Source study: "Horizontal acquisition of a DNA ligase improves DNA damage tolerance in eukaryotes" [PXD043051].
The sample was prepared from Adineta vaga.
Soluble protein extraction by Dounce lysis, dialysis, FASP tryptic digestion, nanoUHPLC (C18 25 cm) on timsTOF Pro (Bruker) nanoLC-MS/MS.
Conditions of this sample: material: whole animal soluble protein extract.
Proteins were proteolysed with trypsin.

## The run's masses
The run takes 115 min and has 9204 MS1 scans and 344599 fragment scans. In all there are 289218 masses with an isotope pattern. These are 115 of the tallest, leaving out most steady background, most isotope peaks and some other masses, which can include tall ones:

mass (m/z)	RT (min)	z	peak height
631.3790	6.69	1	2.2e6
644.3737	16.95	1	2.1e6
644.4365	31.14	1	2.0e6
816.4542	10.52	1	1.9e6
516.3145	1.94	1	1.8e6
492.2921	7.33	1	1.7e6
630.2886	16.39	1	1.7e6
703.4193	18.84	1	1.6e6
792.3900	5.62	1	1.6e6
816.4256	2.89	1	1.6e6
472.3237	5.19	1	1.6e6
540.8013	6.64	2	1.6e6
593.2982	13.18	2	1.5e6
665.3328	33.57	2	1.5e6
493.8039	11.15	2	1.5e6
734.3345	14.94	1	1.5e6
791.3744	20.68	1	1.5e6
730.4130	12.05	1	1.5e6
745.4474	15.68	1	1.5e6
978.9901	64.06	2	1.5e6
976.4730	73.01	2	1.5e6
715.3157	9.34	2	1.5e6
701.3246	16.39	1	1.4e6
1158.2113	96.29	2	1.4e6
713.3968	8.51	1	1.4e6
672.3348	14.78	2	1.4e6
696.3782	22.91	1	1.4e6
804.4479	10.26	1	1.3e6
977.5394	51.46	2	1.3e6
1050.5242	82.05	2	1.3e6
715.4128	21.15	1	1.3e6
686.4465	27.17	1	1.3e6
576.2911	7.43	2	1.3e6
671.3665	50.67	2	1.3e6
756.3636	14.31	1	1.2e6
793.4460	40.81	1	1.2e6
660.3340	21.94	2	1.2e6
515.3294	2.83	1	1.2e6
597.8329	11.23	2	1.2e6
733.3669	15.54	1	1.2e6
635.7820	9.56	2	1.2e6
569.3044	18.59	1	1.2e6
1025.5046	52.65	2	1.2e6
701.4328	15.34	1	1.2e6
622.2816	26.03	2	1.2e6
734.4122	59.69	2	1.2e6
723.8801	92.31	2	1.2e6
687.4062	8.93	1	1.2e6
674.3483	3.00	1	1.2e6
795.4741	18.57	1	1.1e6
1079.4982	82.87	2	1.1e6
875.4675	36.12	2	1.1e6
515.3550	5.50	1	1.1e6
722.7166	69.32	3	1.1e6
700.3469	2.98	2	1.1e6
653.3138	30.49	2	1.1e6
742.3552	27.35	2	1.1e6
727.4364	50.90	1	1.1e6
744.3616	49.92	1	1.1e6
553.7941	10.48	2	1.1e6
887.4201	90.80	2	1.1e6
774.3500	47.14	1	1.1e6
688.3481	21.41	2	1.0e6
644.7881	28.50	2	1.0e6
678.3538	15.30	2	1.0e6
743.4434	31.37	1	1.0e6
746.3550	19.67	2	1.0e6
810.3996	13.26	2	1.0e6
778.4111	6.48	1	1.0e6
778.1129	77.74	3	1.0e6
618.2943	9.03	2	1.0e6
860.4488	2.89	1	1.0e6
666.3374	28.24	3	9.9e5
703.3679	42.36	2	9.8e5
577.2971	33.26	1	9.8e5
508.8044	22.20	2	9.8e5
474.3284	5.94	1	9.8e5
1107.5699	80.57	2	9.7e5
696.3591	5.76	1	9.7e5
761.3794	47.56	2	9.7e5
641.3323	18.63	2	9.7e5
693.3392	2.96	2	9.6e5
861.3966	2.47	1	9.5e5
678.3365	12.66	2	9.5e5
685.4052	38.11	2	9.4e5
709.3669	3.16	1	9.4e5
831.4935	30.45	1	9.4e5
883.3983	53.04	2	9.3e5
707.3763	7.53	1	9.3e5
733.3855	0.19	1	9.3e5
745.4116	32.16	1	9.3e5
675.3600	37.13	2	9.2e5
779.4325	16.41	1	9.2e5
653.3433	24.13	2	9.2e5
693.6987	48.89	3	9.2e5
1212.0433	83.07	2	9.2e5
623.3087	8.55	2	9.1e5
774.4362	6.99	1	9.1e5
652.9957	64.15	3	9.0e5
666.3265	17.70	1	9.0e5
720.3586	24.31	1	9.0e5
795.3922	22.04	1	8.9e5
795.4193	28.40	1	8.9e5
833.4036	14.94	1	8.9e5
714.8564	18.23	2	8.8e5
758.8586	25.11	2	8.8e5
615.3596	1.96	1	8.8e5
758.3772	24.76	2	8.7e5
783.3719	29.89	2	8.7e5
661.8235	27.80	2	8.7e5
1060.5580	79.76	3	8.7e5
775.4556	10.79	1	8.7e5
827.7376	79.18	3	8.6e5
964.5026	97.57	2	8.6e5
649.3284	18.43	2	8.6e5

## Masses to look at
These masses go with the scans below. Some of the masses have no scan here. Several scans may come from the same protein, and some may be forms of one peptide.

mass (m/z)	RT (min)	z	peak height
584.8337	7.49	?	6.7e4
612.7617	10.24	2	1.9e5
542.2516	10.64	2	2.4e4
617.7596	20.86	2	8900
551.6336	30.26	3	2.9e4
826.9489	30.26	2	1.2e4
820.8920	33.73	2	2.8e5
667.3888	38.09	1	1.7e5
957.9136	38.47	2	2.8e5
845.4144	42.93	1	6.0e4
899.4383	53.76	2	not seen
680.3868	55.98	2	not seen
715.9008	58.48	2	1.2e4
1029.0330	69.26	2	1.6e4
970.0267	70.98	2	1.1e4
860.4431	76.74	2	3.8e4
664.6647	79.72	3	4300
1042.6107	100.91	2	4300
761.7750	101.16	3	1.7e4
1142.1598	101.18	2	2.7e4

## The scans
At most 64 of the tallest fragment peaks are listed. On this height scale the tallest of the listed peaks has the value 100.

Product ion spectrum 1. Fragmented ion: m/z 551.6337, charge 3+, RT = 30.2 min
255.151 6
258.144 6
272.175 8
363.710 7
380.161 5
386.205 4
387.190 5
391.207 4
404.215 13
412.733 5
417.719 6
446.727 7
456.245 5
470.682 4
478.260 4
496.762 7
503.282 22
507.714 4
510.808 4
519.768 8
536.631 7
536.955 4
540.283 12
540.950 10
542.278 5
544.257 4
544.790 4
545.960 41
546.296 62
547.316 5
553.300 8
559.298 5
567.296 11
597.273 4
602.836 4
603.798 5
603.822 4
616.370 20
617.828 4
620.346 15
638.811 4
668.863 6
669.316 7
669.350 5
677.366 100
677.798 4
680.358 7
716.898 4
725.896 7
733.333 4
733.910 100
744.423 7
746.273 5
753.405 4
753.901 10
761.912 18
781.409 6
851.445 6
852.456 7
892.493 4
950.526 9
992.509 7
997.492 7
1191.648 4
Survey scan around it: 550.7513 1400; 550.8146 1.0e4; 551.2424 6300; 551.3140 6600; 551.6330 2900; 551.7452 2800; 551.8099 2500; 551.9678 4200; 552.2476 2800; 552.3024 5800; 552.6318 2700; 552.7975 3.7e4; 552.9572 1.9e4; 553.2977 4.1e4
Assignments: 404.215 -> y3 +QEK, 503.282 -> y4 +V, 616.370 -> y5 +L, 744.423 -> y6 +Q, 620.346 -> y10^2, 677.366 -> y11^2 +N, 733.910 -> y12^2 +L, 781.409 -> b6, 391.207 -> b6^2, 753.901 -> b12^2, 258.144 -> y2-H2O, 386.205 -> y3-H2O, 387.190 -> y3-NH3, 363.710 -> y6-H2O^2, 668.863 -> y11-NH3^2, 446.727 -> b7-NH3^2, 567.296 -> b9-NH3^2, 680.358 -> b11-H2O^2, 272.175 -> a2, 545.960 -> p-NH3^3, 546.296 -> p-NH3^3 isotope
Sequences that fit:
1. WLNRPNQQLVQEK (99%)
From: SHSP domain-containing protein (EDS130_LOCUS17915, A0A814KV80, Adineta ricciae)

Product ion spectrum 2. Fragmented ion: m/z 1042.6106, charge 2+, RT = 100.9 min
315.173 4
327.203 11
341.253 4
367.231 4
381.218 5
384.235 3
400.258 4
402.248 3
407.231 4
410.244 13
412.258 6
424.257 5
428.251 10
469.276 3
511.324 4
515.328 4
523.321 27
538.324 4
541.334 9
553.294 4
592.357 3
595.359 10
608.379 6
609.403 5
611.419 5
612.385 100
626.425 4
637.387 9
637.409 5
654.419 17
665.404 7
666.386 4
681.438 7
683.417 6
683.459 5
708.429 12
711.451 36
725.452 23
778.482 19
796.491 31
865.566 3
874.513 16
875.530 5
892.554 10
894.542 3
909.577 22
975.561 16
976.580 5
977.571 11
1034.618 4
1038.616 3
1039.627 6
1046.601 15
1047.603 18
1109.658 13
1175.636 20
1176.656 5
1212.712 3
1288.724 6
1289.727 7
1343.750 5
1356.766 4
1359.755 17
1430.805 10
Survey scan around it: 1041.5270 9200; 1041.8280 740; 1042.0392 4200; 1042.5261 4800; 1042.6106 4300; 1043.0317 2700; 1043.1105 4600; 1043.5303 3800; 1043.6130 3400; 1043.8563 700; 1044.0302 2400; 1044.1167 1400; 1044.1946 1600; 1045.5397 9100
Assignments: 402.248 -> y3 +QVR, 515.328 -> y4 +L, 612.385 -> y5 +P, 711.451 -> y6 +V, 874.513 -> y7 +Y, 975.561 -> y8 +T, 1046.601 -> y9 +A, 1175.636 -> y10 +E, 1288.724 -> y11 +L, 1359.755 -> y12 +A, 1430.805 -> y13 +A, 327.203 -> b3 +NLV, 428.251 -> b4 +T, 541.334 -> b5 +L, 654.419 -> b6 +L, 725.452 -> b7 +A, 796.491 -> b8 +A, 909.577 -> b9 +L, 1038.616 -> b10 +E, 1109.658 -> b11 +A, 384.235 -> y3-H2O, 595.359 -> y5-NH3, 976.580 -> y18-H2O^2, 410.244 -> b4-H2O, 523.321 -> b5-H2O, 637.387 -> b6-NH3, 708.429 -> b7-NH3, 778.482 -> b8-H2O, 892.554 -> b9-NH3, 400.258 -> a4, 626.425 -> a6, 1047.603 -> y9 isotope, 1289.727 -> y11 isotope
Sequences that fit:
1. NLVTLLAALEATYVPLQVR (99%)
From: a variant or close relative of Cytosol aminopeptidase domain-containing protein (JYZ213_LOCUS11774, A0A818VDD3, Adineta steineri)

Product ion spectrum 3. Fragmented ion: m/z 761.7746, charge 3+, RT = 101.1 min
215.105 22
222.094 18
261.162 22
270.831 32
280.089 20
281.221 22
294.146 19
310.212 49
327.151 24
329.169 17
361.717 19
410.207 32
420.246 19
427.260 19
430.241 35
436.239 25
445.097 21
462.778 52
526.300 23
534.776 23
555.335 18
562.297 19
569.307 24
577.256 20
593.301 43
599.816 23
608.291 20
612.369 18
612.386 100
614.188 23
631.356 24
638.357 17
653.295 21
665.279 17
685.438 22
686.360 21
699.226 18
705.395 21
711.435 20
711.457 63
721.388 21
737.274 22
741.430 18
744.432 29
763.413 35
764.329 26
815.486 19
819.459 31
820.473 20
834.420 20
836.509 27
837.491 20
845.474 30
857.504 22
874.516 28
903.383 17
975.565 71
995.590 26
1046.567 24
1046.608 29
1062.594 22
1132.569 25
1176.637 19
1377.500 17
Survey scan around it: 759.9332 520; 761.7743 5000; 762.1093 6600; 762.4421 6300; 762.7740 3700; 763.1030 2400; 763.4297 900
Compared with scan 2, this peptide measures about 199.10 Da heavier. The peaks in common include that scan's y5, y6, y7, y8 and y9. Moved by the same mass: that scan's b3 to 526.300 (b5 here), b8 to 995.590 (b10 here).
Assignments: 612.386 -> y5, 711.457 -> y6 +V, 874.516 -> y7 +Y, 975.565 -> y8 +T, 1046.608 -> y9 +A, 526.300 -> b5, 995.590 -> b10, 820.473 -> y15-NH3^2, 410.207 -> b4-NH3, 310.212 -> int(VPL)
Sequences that fit:
1. QANLVTLLAALEATYVPLQVR (90%)
From: a variant or close relative of Cytosol aminopeptidase domain-containing protein (JYZ213_LOCUS11774, A0A818VDD3, Adineta steineri)

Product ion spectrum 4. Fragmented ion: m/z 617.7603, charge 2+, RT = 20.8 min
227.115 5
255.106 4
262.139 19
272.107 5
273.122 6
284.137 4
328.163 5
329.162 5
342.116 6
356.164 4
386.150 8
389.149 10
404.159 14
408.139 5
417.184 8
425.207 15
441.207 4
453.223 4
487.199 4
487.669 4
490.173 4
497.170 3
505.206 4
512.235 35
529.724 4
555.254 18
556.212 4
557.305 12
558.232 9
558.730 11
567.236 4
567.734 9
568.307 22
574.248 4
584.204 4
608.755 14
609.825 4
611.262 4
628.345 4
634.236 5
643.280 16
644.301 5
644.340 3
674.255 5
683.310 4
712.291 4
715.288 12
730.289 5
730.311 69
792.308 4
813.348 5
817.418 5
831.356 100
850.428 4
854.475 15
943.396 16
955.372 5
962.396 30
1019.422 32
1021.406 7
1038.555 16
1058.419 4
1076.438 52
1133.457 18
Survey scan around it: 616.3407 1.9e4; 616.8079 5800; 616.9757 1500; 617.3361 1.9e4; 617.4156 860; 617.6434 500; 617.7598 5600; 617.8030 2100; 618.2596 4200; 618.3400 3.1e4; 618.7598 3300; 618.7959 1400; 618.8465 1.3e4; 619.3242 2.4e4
Assignments: 262.139 -> y2 +DK, 425.207 -> y3 +Y, 512.235 -> y4 +S, 643.280 -> y5 +M, 730.311 -> y6 +S, 831.356 -> y7 +T, 962.396 -> y8 +M, 1019.422 -> y9 +G, 1076.438 -> y10 +G, 1133.457 -> y11 +G, 567.236 -> y11^2, 273.122 -> b4, 404.159 -> b5 +M, 505.206 -> b6 +T, 712.291 -> y6-H2O, 813.348 -> y7-H2O, 1058.419 -> y10-H2O, 529.724 -> y10-H2O^2, 558.232 -> y11-H2O^2, 558.730 -> y11-NH3^2, 255.106 -> b4-H2O, 386.150 -> b5-H2O, 487.199 -> b6-H2O, 792.308 -> b9-H2O, 955.372 -> b10-H2O, 608.755 -> p-H2O^2, 497.170 -> int(MSYD)
Sequences that fit:
1. TGGGMTSMSYDK (99%)
From: a variant or close relative of Cytosol aminopeptidase domain-containing protein (JYZ213_LOCUS11774, A0A818VDD3, Adineta steineri)

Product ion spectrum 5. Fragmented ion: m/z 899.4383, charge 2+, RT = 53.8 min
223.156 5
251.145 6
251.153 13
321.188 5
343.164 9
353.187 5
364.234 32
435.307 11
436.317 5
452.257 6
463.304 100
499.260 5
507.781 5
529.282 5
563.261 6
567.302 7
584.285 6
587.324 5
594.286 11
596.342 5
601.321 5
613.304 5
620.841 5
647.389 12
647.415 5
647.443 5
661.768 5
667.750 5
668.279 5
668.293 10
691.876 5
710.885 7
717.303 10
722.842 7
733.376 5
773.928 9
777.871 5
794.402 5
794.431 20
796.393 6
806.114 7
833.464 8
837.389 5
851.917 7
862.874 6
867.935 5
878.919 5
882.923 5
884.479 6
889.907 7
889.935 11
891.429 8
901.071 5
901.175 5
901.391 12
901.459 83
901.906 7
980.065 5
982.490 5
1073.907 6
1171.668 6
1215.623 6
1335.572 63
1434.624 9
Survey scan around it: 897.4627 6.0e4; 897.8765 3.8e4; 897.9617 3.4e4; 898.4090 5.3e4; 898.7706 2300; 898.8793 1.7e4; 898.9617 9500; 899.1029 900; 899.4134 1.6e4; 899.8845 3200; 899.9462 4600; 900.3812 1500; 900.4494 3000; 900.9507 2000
Assignments: 563.261 -> y4, 1335.572 -> y11, 668.293 -> y11^2, 1434.624 -> y12 +V, 251.153 -> b2 +HI, 364.234 -> b3 +I, 463.304 -> b4 +V, 833.464 -> b8, 223.156 -> a2, 435.307 -> a4
Sequences that fit:
1. HIIVPGTDLC[Carbamidomethyl]EIC[Carbamidomethyl]DR (60%)
From: Uncharacterized protein (EDS130_LOCUS12485, A0A814DGM5, Adineta ricciae), if the peptide is right

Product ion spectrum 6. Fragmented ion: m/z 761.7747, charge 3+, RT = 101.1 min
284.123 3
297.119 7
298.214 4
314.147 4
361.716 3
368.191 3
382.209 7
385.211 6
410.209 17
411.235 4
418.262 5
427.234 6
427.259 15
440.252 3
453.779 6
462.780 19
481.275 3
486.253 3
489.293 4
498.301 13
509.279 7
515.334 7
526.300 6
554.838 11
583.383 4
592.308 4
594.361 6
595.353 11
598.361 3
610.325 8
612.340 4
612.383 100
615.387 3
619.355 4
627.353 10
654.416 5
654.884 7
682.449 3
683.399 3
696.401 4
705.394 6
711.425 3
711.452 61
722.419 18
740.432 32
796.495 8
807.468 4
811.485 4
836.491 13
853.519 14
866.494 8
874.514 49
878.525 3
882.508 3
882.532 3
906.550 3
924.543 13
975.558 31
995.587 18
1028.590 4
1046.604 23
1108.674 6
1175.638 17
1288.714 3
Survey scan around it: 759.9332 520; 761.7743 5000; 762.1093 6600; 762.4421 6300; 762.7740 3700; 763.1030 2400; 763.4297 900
The same precursor as scan 3 and at about the same time. Shared peaks include that scan's b5, b10, y5, y6, y7, y8 and y9.
Assignments: 515.334 -> y4, 612.383 -> y5 +P, 711.452 -> y6 +V, 874.514 -> y7 +Y, 975.558 -> y8 +T, 1046.604 -> y9 +A, 1175.638 -> y10 +E, 1288.714 -> y11 +L, 314.147 -> b3 +QAN, 427.234 -> b4 +L, 526.300 -> b5 +V, 627.353 -> b6 +T, 740.432 -> b7 +L, 853.519 -> b8 +L, 924.543 -> b9 +A, 995.587 -> b10 +A, 1108.674 -> b11 +L, 498.301 -> y4-NH3, 595.353 -> y5-NH3, 1028.590 -> y9-H2O, 297.119 -> b3-NH3, 410.209 -> b4-NH3, 509.279 -> b5-NH3, 610.325 -> b6-NH3, 722.419 -> b7-H2O, 836.491 -> b8-NH3, 906.550 -> b9-H2O, 298.214 -> int(LLA), 385.211 -> int(AALE)
Sequences that fit:
1. QANLVTLLAALEATYVPLQVR (99%)
From: a variant or close relative of Cytosol aminopeptidase domain-containing protein (JYZ213_LOCUS11774, A0A818VDD3, Adineta steineri)

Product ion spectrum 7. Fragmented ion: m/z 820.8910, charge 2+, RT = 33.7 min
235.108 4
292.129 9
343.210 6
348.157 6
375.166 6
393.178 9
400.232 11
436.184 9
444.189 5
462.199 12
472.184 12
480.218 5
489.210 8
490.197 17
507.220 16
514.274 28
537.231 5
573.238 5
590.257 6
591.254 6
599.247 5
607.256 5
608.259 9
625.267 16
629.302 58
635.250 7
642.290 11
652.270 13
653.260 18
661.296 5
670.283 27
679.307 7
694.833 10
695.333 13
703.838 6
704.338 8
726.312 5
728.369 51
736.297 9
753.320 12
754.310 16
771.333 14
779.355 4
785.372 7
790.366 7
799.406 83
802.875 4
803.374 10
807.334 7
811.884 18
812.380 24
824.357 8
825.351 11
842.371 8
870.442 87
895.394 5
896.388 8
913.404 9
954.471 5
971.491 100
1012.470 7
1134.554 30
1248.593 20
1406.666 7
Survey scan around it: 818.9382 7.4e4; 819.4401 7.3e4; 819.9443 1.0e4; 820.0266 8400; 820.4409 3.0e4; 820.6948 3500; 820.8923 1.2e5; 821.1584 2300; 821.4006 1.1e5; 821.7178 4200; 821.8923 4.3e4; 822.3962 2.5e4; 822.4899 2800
Assignments: 343.210 -> y3 +PAR, 400.232 -> y4 +G, 514.274 -> y5 +N, 629.302 -> y6 +D, 1406.666 -> y14, 703.838 -> y14^2, 785.372 -> y15^2 +Y, 235.108 -> b2 +AY, 292.129 -> b3 +G, 1012.470 -> b10, 694.833 -> y14-H2O^2, 811.884 -> p-H2O^2, 812.380 -> p-NH3^2, 695.333 -> y14-H2O^2 isotope, 704.338 -> y14^2 isotope
Sequences that fit:
1. AYGSNYTAALDNGPAR (90%)
From: a variant or close relative of Cytosol aminopeptidase domain-containing protein (JYZ213_LOCUS11774, A0A818VDD3, Adineta steineri)

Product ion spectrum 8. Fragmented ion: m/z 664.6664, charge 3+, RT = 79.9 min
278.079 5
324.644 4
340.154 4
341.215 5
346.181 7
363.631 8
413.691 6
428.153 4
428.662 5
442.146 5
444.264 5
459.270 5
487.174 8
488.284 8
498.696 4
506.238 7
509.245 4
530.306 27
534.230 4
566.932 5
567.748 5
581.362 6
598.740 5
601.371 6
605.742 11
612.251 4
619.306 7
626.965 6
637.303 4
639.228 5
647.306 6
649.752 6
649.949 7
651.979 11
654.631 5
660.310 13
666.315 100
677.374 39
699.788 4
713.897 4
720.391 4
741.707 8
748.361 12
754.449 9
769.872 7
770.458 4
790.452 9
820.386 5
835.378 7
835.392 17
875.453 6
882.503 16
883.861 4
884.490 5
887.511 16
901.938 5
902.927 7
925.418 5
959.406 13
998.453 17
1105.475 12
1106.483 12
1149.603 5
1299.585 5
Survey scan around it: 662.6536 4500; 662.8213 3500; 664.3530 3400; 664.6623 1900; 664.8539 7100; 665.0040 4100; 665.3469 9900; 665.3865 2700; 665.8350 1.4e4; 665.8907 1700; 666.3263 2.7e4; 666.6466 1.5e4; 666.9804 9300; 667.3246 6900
Assignments: 459.270 -> y4, 530.306 -> y5 +A, 677.374 -> y6 +F, 790.452 -> y7 +L, 887.511 -> y8 +P, 444.264 -> y8^2, 1149.603 -> y10 +DF, 487.174 -> b4, 1105.475 -> b9, 413.691 -> b7-NH3^2, 1106.483 -> b9 isotope
Sequences that fit:
1. DQNEIDKDFPLFAAVNR (90%)
From: a variant or close relative of Cytosol aminopeptidase domain-containing protein (JYZ213_LOCUS11774, A0A818VDD3, Adineta steineri)

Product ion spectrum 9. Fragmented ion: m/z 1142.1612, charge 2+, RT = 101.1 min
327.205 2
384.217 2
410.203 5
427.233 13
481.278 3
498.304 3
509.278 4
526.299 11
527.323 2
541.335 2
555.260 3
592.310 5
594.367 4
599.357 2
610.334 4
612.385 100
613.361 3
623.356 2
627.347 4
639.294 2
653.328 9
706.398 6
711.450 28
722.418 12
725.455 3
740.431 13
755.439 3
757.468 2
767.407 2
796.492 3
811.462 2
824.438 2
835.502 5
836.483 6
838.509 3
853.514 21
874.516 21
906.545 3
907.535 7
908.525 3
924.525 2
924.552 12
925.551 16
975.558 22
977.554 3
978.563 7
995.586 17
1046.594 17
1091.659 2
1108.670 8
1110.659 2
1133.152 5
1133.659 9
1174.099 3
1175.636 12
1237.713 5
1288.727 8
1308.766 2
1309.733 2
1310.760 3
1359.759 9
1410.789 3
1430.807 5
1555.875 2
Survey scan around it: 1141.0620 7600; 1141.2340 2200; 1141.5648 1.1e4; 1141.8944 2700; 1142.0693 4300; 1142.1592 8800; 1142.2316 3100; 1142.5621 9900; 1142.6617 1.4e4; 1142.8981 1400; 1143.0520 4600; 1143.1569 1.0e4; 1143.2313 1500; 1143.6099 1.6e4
Same neutral mass as scan 6, at another charge and at about the same time. The peaks in common include that scan's b11, y5, y6, y7, y8, y9, y10 and y11.
Assignments: 612.385 -> y5, 711.450 -> y6 +V, 874.516 -> y7 +Y, 975.558 -> y8 +T, 1046.594 -> y9 +A, 1175.636 -> y10 +E, 1288.727 -> y11 +L, 1359.759 -> y12 +A, 1430.807 -> y13 +A, 427.233 -> b4, 526.299 -> b5 +V, 627.347 -> b6 +T, 740.431 -> b7 +L, 853.514 -> b8 +L, 924.552 -> b9 +A, 995.586 -> b10 +A, 1108.670 -> b11 +L, 1237.713 -> b12 +E, 1308.766 -> b13 +A, 498.304 -> y4-NH3, 410.203 -> b4-NH3, 509.278 -> b5-NH3, 722.418 -> b7-H2O, 835.502 -> b8-H2O, 836.483 -> b8-NH3, 906.545 -> b9-H2O, 907.535 -> b9-NH3, 978.563 -> b10-NH3, 1091.659 -> b11-NH3, 1133.152 -> p-H2O^2, 1133.659 -> p-NH3^2, 327.205 -> int(NLV)
Sequences that fit:
1. QANLVTLLAALEATYVPLQVR (99%)
From: a variant or close relative of Cytosol aminopeptidase domain-containing protein (JYZ213_LOCUS11774, A0A818VDD3, Adineta steineri)

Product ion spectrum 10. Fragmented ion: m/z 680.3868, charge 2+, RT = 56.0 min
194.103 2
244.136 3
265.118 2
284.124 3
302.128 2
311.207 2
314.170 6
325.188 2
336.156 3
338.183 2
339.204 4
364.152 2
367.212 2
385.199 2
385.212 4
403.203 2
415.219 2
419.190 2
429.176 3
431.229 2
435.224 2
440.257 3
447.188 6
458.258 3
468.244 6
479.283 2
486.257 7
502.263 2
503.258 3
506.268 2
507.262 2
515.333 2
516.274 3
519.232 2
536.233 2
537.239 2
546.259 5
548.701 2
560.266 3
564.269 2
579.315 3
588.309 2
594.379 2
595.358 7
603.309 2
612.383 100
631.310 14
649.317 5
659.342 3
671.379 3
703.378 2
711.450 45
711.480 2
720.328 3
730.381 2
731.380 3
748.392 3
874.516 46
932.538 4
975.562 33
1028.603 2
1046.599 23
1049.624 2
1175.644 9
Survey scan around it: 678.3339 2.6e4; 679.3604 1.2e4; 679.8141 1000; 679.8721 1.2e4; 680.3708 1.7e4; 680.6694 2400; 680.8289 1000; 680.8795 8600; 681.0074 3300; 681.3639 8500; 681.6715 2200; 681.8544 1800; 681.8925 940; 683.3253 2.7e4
Compared with scan 2, the neutral mass is about 724.45 Da lighter. Shared peaks include that scan's y4, y5, y6, y7, y8, y9 and y10. Moved by the same mass: scan 2's b10 to 314.170 (b3 here), b11 to 385.212 (b4 here).
Assignments: 515.333 -> y4, 612.383 -> y5 +P, 711.450 -> y6 +V, 874.516 -> y7 +Y, 975.562 -> y8 +T, 1046.599 -> y9 +A, 1175.644 -> y10 +E, 314.170 -> b3 +ALE, 385.212 -> b4 +A, 486.257 -> b5 +T, 649.317 -> b6 +Y, 748.392 -> b7 +V, 595.358 -> y5-NH3, 479.283 -> y8-H2O^2, 1028.603 -> y9-H2O, 579.315 -> y10-H2O^2, 468.244 -> b5-H2O, 631.310 -> b6-H2O, 730.381 -> b7-H2O, 458.258 -> a5, 671.379 -> p-H2O^2, 265.118 -> int(TY), 336.156 -> int(ATY), 339.204 -> int(PLQ), 415.219 -> int(LEAT), 435.224 -> int(ATYV)
Sequences that fit:
1. ALEATYVPLQVR (99%)
From: a variant or close relative of Cytosol aminopeptidase domain-containing protein (JYZ213_LOCUS11774, A0A818VDD3, Adineta steineri)

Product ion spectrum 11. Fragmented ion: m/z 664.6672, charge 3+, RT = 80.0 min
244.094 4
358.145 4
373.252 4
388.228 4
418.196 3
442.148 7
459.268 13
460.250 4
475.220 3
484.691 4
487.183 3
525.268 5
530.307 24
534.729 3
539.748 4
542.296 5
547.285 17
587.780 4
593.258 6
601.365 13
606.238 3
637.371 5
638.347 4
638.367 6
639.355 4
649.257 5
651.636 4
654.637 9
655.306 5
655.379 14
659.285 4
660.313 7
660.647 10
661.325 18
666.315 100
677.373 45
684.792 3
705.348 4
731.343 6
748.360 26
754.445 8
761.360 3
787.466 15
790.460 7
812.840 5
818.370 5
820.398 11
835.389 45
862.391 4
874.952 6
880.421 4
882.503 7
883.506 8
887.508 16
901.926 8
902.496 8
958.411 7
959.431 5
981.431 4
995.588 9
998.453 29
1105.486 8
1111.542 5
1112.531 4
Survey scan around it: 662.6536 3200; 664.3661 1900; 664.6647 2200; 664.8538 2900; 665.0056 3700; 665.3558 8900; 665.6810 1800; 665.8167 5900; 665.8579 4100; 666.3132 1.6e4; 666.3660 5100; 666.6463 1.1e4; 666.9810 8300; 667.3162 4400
Same precursor as scan 8 and at about the same time. Shared peaks include that scan's b4, b9, y4, y5, y6, y7 and y8.
Assignments: 388.228 -> y3 +VNR, 459.268 -> y4 +A, 530.307 -> y5 +A, 677.373 -> y6 +F, 790.460 -> y7 +L, 887.508 -> y8 +P, 639.355 -> y11^2 +KDF, 874.952 -> y15^2, 244.094 -> b2 +DQ, 487.183 -> b4 +NE, 958.411 -> b8, 1105.486 -> b9 +F, 593.258 -> b10-NH3^2
Sequences that fit:
1. DQNEIDKDFPLFAAVNR (99%)
From: a variant or close relative of Cytosol aminopeptidase domain-containing protein (JYZ213_LOCUS11774, A0A818VDD3, Adineta steineri)

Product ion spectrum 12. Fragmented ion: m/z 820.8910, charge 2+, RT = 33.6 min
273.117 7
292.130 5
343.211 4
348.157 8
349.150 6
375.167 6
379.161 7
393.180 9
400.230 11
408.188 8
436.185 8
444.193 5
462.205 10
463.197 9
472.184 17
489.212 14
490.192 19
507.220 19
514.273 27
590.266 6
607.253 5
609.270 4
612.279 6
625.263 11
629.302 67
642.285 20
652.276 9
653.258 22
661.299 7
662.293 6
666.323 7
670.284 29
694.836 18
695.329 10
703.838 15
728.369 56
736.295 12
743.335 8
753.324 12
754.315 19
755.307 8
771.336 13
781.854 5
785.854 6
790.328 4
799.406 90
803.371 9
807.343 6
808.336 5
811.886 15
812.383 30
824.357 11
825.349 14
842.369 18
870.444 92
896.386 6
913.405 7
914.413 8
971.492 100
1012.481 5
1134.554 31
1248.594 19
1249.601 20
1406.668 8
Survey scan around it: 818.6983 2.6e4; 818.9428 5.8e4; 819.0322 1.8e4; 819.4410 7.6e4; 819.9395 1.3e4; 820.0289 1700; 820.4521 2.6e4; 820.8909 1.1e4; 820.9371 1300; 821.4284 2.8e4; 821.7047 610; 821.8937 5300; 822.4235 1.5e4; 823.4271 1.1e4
The same precursor as scan 7 and at about the same time. Recurring here: that scan's b3, b10, y3, y4, y5, y6, y14 and y14^2.
Assignments: 343.211 -> y3 +PAR, 400.230 -> y4 +G, 514.273 -> y5 +N, 629.302 -> y6 +D, 1406.668 -> y14, 703.838 -> y14^2, 292.130 -> b3 +AYG, 379.161 -> b4 +S, 1012.481 -> b10, 612.279 -> y6-NH3, 666.323 -> y13-H2O^2, 694.836 -> y14-H2O^2, 695.329 -> y14-NH3^2, 811.886 -> p-H2O^2, 812.383 -> p-NH3^2
Sequences that fit:
1. AYGSNYTAALDNGPAR (90%)
From: a variant or close relative of Cytosol aminopeptidase domain-containing protein (JYZ213_LOCUS11774, A0A818VDD3, Adineta steineri)

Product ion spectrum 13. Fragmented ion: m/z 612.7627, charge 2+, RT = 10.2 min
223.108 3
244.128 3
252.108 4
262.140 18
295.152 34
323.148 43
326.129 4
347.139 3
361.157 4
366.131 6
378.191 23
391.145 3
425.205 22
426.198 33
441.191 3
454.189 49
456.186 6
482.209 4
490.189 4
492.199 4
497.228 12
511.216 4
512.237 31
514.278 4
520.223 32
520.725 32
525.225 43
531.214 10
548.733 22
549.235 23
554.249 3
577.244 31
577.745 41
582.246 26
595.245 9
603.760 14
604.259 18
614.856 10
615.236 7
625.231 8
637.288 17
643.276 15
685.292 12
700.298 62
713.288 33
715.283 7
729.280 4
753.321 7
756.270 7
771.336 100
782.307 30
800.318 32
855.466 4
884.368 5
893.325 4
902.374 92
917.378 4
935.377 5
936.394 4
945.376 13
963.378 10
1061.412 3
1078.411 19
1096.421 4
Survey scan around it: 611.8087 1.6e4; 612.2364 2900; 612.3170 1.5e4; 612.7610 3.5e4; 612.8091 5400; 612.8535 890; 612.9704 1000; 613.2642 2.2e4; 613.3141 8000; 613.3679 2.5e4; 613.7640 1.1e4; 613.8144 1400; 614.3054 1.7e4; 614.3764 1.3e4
Assignments: 262.140 -> y2 +DK, 425.205 -> y3 +Y, 512.237 -> y4 +S, 643.276 -> y5 +M, 700.298 -> y6 +G, 771.336 -> y7 +A, 902.374 -> y8 +M, 520.223 -> y9^2 +H, 548.733 -> y10^2 +G, 577.244 -> y11^2 +G, 323.148 -> b4, 454.189 -> b5 +M, 525.225 -> b6 +A, 582.246 -> b7 +G, 713.288 -> b8 +M, 800.318 -> b9 +S, 963.378 -> b10 +Y, 1078.411 -> b11 +D, 244.128 -> y2-H2O, 753.321 -> y7-H2O, 884.368 -> y8-H2O, 511.216 -> y9-H2O^2, 782.307 -> b9-H2O, 945.376 -> b10-H2O, 295.152 -> a4, 497.228 -> a6, 554.249 -> a7, 685.292 -> a8, 603.760 -> p-H2O^2, 252.108 -> int(GGH), 326.129 -> int(GHM), 347.139 -> int(AGMS), 366.131 -> int(SYD), 391.145 -> int(MAGM), 520.725 -> y9^2 isotope, 549.235 -> y10^2 isotope, 577.745 -> y11^2 isotope, 604.259 -> p-H2O^2 isotope
Sequences that fit:
1. AGGHMAGMSYDK (99%)
From: a variant or close relative of Cytosol aminopeptidase domain-containing protein (JYZ213_LOCUS11774, A0A818VDD3, Adineta steineri)

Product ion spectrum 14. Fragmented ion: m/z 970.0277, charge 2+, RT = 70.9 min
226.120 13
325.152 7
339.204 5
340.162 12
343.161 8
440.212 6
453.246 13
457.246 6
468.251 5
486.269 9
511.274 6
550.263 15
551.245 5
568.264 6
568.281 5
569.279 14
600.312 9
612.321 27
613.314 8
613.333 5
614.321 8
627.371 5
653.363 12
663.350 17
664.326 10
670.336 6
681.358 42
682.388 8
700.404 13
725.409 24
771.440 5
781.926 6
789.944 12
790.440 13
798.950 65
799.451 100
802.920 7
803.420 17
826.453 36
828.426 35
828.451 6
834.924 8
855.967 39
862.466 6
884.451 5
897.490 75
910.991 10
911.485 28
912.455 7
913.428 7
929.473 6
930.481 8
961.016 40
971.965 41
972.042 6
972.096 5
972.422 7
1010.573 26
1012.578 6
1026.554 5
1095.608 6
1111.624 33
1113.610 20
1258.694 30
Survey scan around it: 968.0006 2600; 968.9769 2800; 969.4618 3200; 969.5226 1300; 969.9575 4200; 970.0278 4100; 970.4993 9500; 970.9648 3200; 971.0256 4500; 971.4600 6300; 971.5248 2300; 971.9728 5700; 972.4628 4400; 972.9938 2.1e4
Assignments: 511.274 -> y5, 612.321 -> y6 +T, 725.409 -> y7 +L, 826.453 -> y8 +T, 897.490 -> y9 +A, 1010.573 -> y10 +I, 1111.624 -> y11 +T, 1258.694 -> y12 +F, 798.950 -> y15^2 +PQL, 855.967 -> y16^2 +N, 343.161 -> b3 +EVN, 440.212 -> b4 +P, 681.358 -> b6 +QL, 828.426 -> b7 +F, 929.473 -> b8 +T, 789.944 -> y15-H2O^2, 790.440 -> y15-NH3^2, 325.152 -> b3-H2O, 550.263 -> b5-H2O, 551.245 -> b5-NH3, 663.350 -> b6-H2O, 664.326 -> b6-NH3, 912.455 -> b8-NH3, 802.920 -> b15-H2O^2, 803.420 -> b15-NH3^2, 653.363 -> a6, 961.016 -> p-H2O^2, 226.120 -> int(PQ), 339.204 -> int(PQL), 340.162 -> int(NPQ), 453.246 -> int(NPQL), 486.269 -> int(PQLF), 700.404 -> int(PQLFTI), 799.451 -> y15^2 isotope, 930.481 -> b8 isotope
Sequences that fit:
1. EVNPQLFTIATLTGHAAR (99%)
From: a variant or close relative of Cytosol aminopeptidase domain-containing protein (JYZ213_LOCUS11774, A0A818VDD3, Adineta steineri)

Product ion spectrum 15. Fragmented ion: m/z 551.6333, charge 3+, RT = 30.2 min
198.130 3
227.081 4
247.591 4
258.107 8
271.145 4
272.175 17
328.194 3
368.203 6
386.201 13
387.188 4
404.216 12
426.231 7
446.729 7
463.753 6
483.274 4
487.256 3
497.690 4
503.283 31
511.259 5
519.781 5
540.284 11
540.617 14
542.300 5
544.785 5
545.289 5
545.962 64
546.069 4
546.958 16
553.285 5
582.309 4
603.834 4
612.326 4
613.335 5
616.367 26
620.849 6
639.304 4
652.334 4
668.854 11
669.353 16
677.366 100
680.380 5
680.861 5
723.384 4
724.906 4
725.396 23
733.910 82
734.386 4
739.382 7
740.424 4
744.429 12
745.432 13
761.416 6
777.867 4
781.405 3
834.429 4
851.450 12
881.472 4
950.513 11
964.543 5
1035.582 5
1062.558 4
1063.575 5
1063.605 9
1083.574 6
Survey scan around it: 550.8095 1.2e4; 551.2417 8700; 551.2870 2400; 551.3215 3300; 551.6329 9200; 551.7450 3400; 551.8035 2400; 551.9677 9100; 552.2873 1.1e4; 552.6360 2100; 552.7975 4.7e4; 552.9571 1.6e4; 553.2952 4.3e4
The same precursor as scan 1 and at about the same time. The peaks in common include that scan's b6, y3, y4, y5, y6, y11^2 and y12^2.
Assignments: 404.216 -> y3 +QEK, 503.283 -> y4 +V, 616.367 -> y5 +L, 744.429 -> y6 +Q, 1083.574 -> y9 +PNQ, 542.300 -> y9^2, 677.366 -> y11^2 +NR, 733.910 -> y12^2 +L, 781.405 -> b6, 386.201 -> y3-H2O, 387.188 -> y3-NH3, 668.854 -> y11-NH3^2, 724.906 -> y12-H2O^2, 725.396 -> y12-NH3^2, 553.285 -> b4-NH3, 446.729 -> b7-NH3^2, 680.380 -> b11-H2O^2, 680.861 -> b11-NH3^2, 272.175 -> a2, 545.962 -> p-NH3^3, 258.107 -> int(QE), 368.203 -> int(NRP), 669.353 -> y11-NH3^2 isotope
Sequences that fit:
1. WLNRPNQQLVQEK (99%)
From: SHSP domain-containing protein (EDS130_LOCUS17915, A0A814KV80, Adineta ricciae)

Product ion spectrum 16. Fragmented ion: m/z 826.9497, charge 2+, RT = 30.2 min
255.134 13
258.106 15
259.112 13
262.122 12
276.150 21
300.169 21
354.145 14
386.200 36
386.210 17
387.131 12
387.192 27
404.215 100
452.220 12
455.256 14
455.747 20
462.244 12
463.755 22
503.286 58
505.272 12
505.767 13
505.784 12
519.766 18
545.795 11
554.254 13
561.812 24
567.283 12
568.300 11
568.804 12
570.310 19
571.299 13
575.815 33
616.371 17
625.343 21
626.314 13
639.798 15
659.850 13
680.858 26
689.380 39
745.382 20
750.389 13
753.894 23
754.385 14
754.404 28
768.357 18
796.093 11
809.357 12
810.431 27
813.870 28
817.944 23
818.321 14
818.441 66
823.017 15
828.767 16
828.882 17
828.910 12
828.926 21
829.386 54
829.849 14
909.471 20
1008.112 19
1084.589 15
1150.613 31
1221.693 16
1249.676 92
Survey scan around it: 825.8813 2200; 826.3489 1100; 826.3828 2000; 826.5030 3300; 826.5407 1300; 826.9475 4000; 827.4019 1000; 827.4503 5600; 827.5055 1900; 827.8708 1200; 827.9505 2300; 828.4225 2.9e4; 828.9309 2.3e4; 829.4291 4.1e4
Same neutral mass as scan 1, at another charge and at about the same time. Shared peaks include that scan's b12^2, y3, y4 and y5.
Assignments: 276.150 -> y2 +EK, 404.215 -> y3 +Q, 503.286 -> y4 +V, 616.371 -> y5 +L, 300.169 -> b2 +WL, 570.310 -> b4 +NR, 909.471 -> b7 +PNQ, 1150.613 -> b9 +QL, 575.815 -> b9^2, 1249.676 -> b10 +V, 625.343 -> b10^2, 689.380 -> b11^2 +Q, 753.894 -> b12^2 +E, 386.200 -> y3-H2O, 387.192 -> y3-NH3, 1221.693 -> y10-H2O, 680.858 -> b11-NH3^2, 745.382 -> b12-NH3^2, 817.944 -> p-H2O^2, 818.441 -> p-NH3^2
Sequences that fit:
1. WLNRPNQQLVQEK (99%)
From: SHSP domain-containing protein (EDS130_LOCUS17915, A0A814KV80, Adineta ricciae)

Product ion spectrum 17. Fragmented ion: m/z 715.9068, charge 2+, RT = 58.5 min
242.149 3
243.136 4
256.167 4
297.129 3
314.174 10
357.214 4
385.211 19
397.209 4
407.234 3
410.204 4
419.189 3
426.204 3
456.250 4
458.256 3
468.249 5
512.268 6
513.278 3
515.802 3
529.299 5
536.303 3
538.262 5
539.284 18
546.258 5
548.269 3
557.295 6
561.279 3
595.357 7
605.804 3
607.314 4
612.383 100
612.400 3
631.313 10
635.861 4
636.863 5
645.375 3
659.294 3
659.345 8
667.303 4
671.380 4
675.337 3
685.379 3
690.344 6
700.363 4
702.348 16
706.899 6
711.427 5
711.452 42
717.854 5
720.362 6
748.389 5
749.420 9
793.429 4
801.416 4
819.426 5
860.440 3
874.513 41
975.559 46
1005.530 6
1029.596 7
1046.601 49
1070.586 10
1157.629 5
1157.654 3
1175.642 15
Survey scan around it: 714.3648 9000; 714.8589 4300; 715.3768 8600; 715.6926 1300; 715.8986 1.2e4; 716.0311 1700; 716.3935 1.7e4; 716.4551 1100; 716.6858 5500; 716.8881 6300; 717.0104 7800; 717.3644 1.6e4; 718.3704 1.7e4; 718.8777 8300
Relative to scan 10, this peptide measures about 71.04 Da heavier. Shared peaks include that scan's y5, y6, y7, y8, y9 and y10. Shifted by that mass: that scan's b3 to 385.211 (b4 here), b4 to 456.250 (b5 here), b5 to 557.295 (b6 here), b6 to 720.362 (b7 here), b7 to 819.426 (b8 here).
Assignments: 612.383 -> y5, 711.452 -> y6 +V, 874.513 -> y7 +Y, 975.559 -> y8 +T, 1046.601 -> y9 +A, 1175.642 -> y10 +E, 256.167 -> b3 +AAL, 385.211 -> b4 +E, 456.250 -> b5 +A, 557.295 -> b6 +T, 720.362 -> b7 +Y, 819.426 -> b8 +V, 1157.629 -> b11 +PLQ, 595.357 -> y5-NH3, 635.861 -> y11-H2O^2, 671.380 -> y12-H2O^2, 539.284 -> b6-H2O, 702.348 -> b7-H2O, 801.416 -> b8-H2O, 357.214 -> a4, 529.299 -> a6, 706.899 -> p-H2O^2, 242.149 -> int(LQ), 243.136 -> int(LE), 314.174 -> int(ALE)
Sequences that fit:
1. AALEATYVPLQVR (99%)
From: a variant or close relative of Cytosol aminopeptidase domain-containing protein (JYZ213_LOCUS11774, A0A818VDD3, Adineta steineri)

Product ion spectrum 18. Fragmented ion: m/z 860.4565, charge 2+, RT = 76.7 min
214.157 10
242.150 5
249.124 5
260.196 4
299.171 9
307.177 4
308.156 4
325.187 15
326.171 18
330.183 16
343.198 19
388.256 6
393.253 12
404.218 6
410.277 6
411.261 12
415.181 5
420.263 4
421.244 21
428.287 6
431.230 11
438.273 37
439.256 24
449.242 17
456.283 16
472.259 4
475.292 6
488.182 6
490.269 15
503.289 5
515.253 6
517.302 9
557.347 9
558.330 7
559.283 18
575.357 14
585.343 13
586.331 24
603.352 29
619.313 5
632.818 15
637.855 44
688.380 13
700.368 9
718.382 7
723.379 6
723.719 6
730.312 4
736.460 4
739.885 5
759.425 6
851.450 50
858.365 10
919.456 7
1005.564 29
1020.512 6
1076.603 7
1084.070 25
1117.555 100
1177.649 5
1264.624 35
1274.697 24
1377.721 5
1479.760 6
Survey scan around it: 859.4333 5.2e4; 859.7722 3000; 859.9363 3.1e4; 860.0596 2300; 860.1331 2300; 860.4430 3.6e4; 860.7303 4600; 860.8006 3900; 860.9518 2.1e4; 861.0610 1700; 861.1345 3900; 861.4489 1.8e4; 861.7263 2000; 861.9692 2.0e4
Assignments: nothing assigned
Sequences that fit: not identified

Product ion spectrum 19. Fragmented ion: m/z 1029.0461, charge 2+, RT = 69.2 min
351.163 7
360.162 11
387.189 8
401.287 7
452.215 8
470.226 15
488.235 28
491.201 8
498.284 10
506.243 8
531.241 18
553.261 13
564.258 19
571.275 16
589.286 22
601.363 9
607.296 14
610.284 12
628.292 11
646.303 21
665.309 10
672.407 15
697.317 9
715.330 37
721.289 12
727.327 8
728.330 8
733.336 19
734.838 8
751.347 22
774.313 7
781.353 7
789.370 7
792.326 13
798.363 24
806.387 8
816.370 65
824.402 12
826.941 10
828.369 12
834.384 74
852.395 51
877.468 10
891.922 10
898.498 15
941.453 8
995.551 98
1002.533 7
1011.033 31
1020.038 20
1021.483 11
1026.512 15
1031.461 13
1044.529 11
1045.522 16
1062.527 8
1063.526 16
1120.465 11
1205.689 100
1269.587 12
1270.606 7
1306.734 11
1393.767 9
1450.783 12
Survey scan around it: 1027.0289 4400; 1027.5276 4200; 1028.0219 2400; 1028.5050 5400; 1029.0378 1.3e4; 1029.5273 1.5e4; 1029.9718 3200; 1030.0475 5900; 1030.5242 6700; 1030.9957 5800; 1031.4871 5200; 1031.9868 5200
Assignments: 401.287 -> y3 +LLR, 601.363 -> y5 +AE, 672.407 -> y6 +A, 898.498 -> y8 +PE, 995.551 -> y9 +P, 1205.689 -> y11 +PL, 1306.734 -> y12 +T, 1393.767 -> y13 +S, 1450.783 -> y14 +G, 826.941 -> y16^2 +TT, 877.468 -> y17^2 +T, 506.243 -> b5, 607.296 -> b6 +T, 751.347 -> b8 +GS, 852.395 -> b9 +T, 1062.527 -> b11 +PL, 387.189 -> b4-H2O, 488.235 -> b5-H2O, 589.286 -> b6-H2O, 646.303 -> b7-H2O, 733.336 -> b8-H2O, 834.384 -> b9-H2O, 1044.529 -> b11-H2O, 824.402 -> a9, 1020.038 -> p-H2O^2
Sequences that fit:
1. TTTTTTGSTPLPPEAAELLR (99%)
From: SHSP domain-containing protein (EDS130_LOCUS17915, A0A814KV80, Adineta ricciae)

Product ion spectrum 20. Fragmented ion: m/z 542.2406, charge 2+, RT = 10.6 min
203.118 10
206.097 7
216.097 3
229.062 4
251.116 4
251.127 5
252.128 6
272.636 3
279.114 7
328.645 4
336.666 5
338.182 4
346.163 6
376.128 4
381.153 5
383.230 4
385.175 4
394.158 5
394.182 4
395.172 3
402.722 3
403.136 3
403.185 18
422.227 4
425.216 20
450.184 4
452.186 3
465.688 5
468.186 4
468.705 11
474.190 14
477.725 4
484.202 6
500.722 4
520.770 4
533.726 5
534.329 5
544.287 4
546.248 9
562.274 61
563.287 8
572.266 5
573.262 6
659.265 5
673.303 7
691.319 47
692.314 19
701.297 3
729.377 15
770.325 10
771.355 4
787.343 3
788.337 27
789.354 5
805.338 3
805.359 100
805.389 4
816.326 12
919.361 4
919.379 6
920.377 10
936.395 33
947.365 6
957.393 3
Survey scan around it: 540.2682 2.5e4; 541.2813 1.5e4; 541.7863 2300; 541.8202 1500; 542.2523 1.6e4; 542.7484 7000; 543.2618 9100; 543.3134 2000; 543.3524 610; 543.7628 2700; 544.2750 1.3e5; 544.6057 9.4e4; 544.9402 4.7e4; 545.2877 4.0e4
Assignments: 338.182 -> y2 +YR, 425.216 -> y3 +S, 562.274 -> y4 +H, 691.319 -> y5 +E, 346.163 -> y5^2, 805.359 -> y6 +N, 403.185 -> y6^2, 936.395 -> y7 +M, 468.705 -> y7^2, 279.114 -> b2 +FM, 659.265 -> b5 +NEH, 272.636 -> y4-H2O^2, 673.303 -> y5-H2O, 787.343 -> y6-H2O, 788.337 -> y6-NH3, 394.182 -> y6-H2O^2, 919.379 -> y7-NH3, 376.128 -> b3-NH3, 533.726 -> p-NH3^2, 381.153 -> int(NEH), 468.186 -> int(NEHS)
Sequences that fit:
1. FMNEHSYR (99%)
From: SHSP domain-containing protein (EDS130_LOCUS17915, A0A814KV80, Adineta ricciae)

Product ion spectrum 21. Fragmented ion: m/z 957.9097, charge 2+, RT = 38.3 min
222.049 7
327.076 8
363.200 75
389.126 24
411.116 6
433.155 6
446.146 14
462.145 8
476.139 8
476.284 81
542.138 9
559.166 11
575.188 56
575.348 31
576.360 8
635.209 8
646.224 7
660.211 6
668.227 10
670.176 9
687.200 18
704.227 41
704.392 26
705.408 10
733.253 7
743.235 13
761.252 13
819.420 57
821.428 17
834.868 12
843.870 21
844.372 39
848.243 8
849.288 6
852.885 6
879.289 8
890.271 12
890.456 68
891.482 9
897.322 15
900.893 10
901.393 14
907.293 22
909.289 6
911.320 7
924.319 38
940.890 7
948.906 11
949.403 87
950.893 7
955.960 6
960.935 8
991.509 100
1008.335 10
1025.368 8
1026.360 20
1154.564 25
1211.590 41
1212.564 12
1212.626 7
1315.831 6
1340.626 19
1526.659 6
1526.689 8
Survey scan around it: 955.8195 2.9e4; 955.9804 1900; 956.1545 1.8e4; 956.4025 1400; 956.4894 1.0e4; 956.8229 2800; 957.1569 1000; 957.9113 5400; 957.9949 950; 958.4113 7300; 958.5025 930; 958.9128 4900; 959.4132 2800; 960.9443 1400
Assignments: nothing assigned
Sequences that fit: no peptide assigned

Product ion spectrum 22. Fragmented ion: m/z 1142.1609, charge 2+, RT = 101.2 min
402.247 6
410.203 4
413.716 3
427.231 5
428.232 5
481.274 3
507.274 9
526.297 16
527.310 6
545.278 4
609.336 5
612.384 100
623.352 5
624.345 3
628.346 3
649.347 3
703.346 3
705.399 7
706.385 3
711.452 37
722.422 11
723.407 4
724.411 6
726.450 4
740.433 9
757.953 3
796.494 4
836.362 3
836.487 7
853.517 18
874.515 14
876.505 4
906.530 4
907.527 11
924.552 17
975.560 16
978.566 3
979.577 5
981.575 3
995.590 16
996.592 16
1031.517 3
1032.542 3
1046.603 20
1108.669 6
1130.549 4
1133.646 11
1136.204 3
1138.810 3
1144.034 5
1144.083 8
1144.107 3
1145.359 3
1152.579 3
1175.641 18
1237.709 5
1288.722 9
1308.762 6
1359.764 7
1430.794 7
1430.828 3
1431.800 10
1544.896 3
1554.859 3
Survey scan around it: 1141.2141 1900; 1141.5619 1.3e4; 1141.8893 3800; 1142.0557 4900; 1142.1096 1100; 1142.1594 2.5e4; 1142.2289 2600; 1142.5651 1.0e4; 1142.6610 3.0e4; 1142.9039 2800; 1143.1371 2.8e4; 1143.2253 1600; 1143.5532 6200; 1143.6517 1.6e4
The same precursor as scan 9 and at about the same time. Recurring here: that scan's y6, y7, y8, y9, y10, y11, y12 and y13.
Assignments: 402.247 -> y3 +QVR, 612.384 -> y5 +PL, 711.452 -> y6 +V, 874.515 -> y7 +Y, 975.560 -> y8 +T, 1046.603 -> y9 +A, 1175.641 -> y10 +E, 1288.722 -> y11 +L, 1359.764 -> y12 +A, 1430.794 -> y13 +A, 427.231 -> b4, 526.297 -> b5 +V, 740.433 -> b7 +TL, 853.517 -> b8 +L, 924.552 -> b9 +A, 995.590 -> b10 +A, 1108.669 -> b11 +L, 1237.709 -> b12 +E, 1308.762 -> b13 +A, 410.203 -> b4-NH3, 609.336 -> b6-H2O, 722.422 -> b7-H2O, 723.407 -> b7-NH3, 836.487 -> b8-NH3, 906.530 -> b9-H2O, 907.527 -> b9-NH3, 978.566 -> b10-NH3, 1554.859 -> b15-H2O, 1133.646 -> p-NH3^2, 996.592 -> b10 isotope, 1431.800 -> y13 isotope
Sequences that fit:
1. QANLVTLLAALEATYVPLQVR (99%)
From: a variant or close relative of Cytosol aminopeptidase domain-containing protein (JYZ213_LOCUS11774, A0A818VDD3, Adineta steineri)

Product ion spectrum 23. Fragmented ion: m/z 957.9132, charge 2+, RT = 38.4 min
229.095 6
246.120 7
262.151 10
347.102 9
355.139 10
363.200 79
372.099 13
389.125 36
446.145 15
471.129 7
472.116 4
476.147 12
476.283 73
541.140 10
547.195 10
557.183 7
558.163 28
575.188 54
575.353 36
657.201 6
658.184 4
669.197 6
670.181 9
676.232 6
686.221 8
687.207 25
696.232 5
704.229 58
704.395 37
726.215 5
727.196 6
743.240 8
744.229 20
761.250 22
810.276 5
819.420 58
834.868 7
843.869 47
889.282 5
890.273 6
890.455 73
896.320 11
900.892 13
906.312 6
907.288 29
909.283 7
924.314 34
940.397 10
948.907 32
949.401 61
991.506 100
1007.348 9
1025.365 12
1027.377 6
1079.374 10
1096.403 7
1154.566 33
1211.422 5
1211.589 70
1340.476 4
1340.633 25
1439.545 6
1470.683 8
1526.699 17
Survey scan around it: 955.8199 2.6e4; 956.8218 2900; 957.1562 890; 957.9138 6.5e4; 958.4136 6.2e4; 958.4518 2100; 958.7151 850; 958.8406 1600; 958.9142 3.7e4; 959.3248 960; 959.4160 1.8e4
Assignments: nothing assigned
Sequences that fit: unknown

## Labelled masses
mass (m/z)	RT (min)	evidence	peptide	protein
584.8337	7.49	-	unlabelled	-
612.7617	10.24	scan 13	AGGHMAGMSYDK	a variant or close relative of Cytosol aminopeptidase domain-containing protein (A0A818VDD3)
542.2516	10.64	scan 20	FMNEHSYR	SHSP domain-containing protein (A0A814KV80)
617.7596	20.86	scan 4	TGGGMTSMSYDK	a variant or close relative of Cytosol aminopeptidase domain-containing protein (A0A818VDD3)
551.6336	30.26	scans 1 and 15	WLNRPNQQLVQEK	SHSP domain-containing protein (A0A814KV80)
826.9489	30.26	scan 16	WLNRPNQQLVQEK	SHSP domain-containing protein (A0A814KV80)
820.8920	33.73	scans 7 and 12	AYGSNYTAALDNGPAR	a variant or close relative of Cytosol aminopeptidase domain-containing protein (A0A818VDD3)
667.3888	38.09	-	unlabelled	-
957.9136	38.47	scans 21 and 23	unlabelled	-
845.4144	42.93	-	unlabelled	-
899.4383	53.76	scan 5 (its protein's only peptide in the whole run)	HIIVPGTDLC[Carbamidomethyl]EIC[Carbamidomethyl]DR (uncertain)	Uncharacterized protein (A0A814DGM5), if the peptide is right (rests on one peptide)
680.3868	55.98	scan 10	ALEATYVPLQVR	a variant or close relative of Cytosol aminopeptidase domain-containing protein (A0A818VDD3)
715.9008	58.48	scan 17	AALEATYVPLQVR	a variant or close relative of Cytosol aminopeptidase domain-containing protein (A0A818VDD3)
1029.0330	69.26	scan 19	TTTTTTGSTPLPPEAAELLR	SHSP domain-containing protein (A0A814KV80)
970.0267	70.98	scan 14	EVNPQLFTIATLTGHAAR	a variant or close relative of Cytosol aminopeptidase domain-containing protein (A0A818VDD3)
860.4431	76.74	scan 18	unlabelled	-
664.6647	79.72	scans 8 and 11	DQNEIDKDFPLFAAVNR	a variant or close relative of Cytosol aminopeptidase domain-containing protein (A0A818VDD3)
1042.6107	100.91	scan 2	NLVTLLAALEATYVPLQVR	a variant or close relative of Cytosol aminopeptidase domain-containing protein (A0A818VDD3)
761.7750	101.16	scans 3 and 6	QANLVTLLAALEATYVPLQVR	a variant or close relative of Cytosol aminopeptidase domain-containing protein (A0A818VDD3)
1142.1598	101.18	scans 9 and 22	QANLVTLLAALEATYVPLQVR	a variant or close relative of Cytosol aminopeptidase domain-containing protein (A0A818VDD3)

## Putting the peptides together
- Scans 1, 15, 16, 19 and 20: 3 peptides of SHSP domain-containing protein (EDS130_LOCUS17915, A0A814KV80, Adineta ricciae). These scans cover residues 44-56, 204-223 and 426-433 of its 464 residues.
- Scans 2, 3, 4, 6, 7, 8, 9, 10, 11, 12, 13, 14, 17 and 22: 9 peptides of Cytosol aminopeptidase domain-containing protein (JYZ213_LOCUS11774, A0A818VDD3, Adineta steineri) or of its close relatives.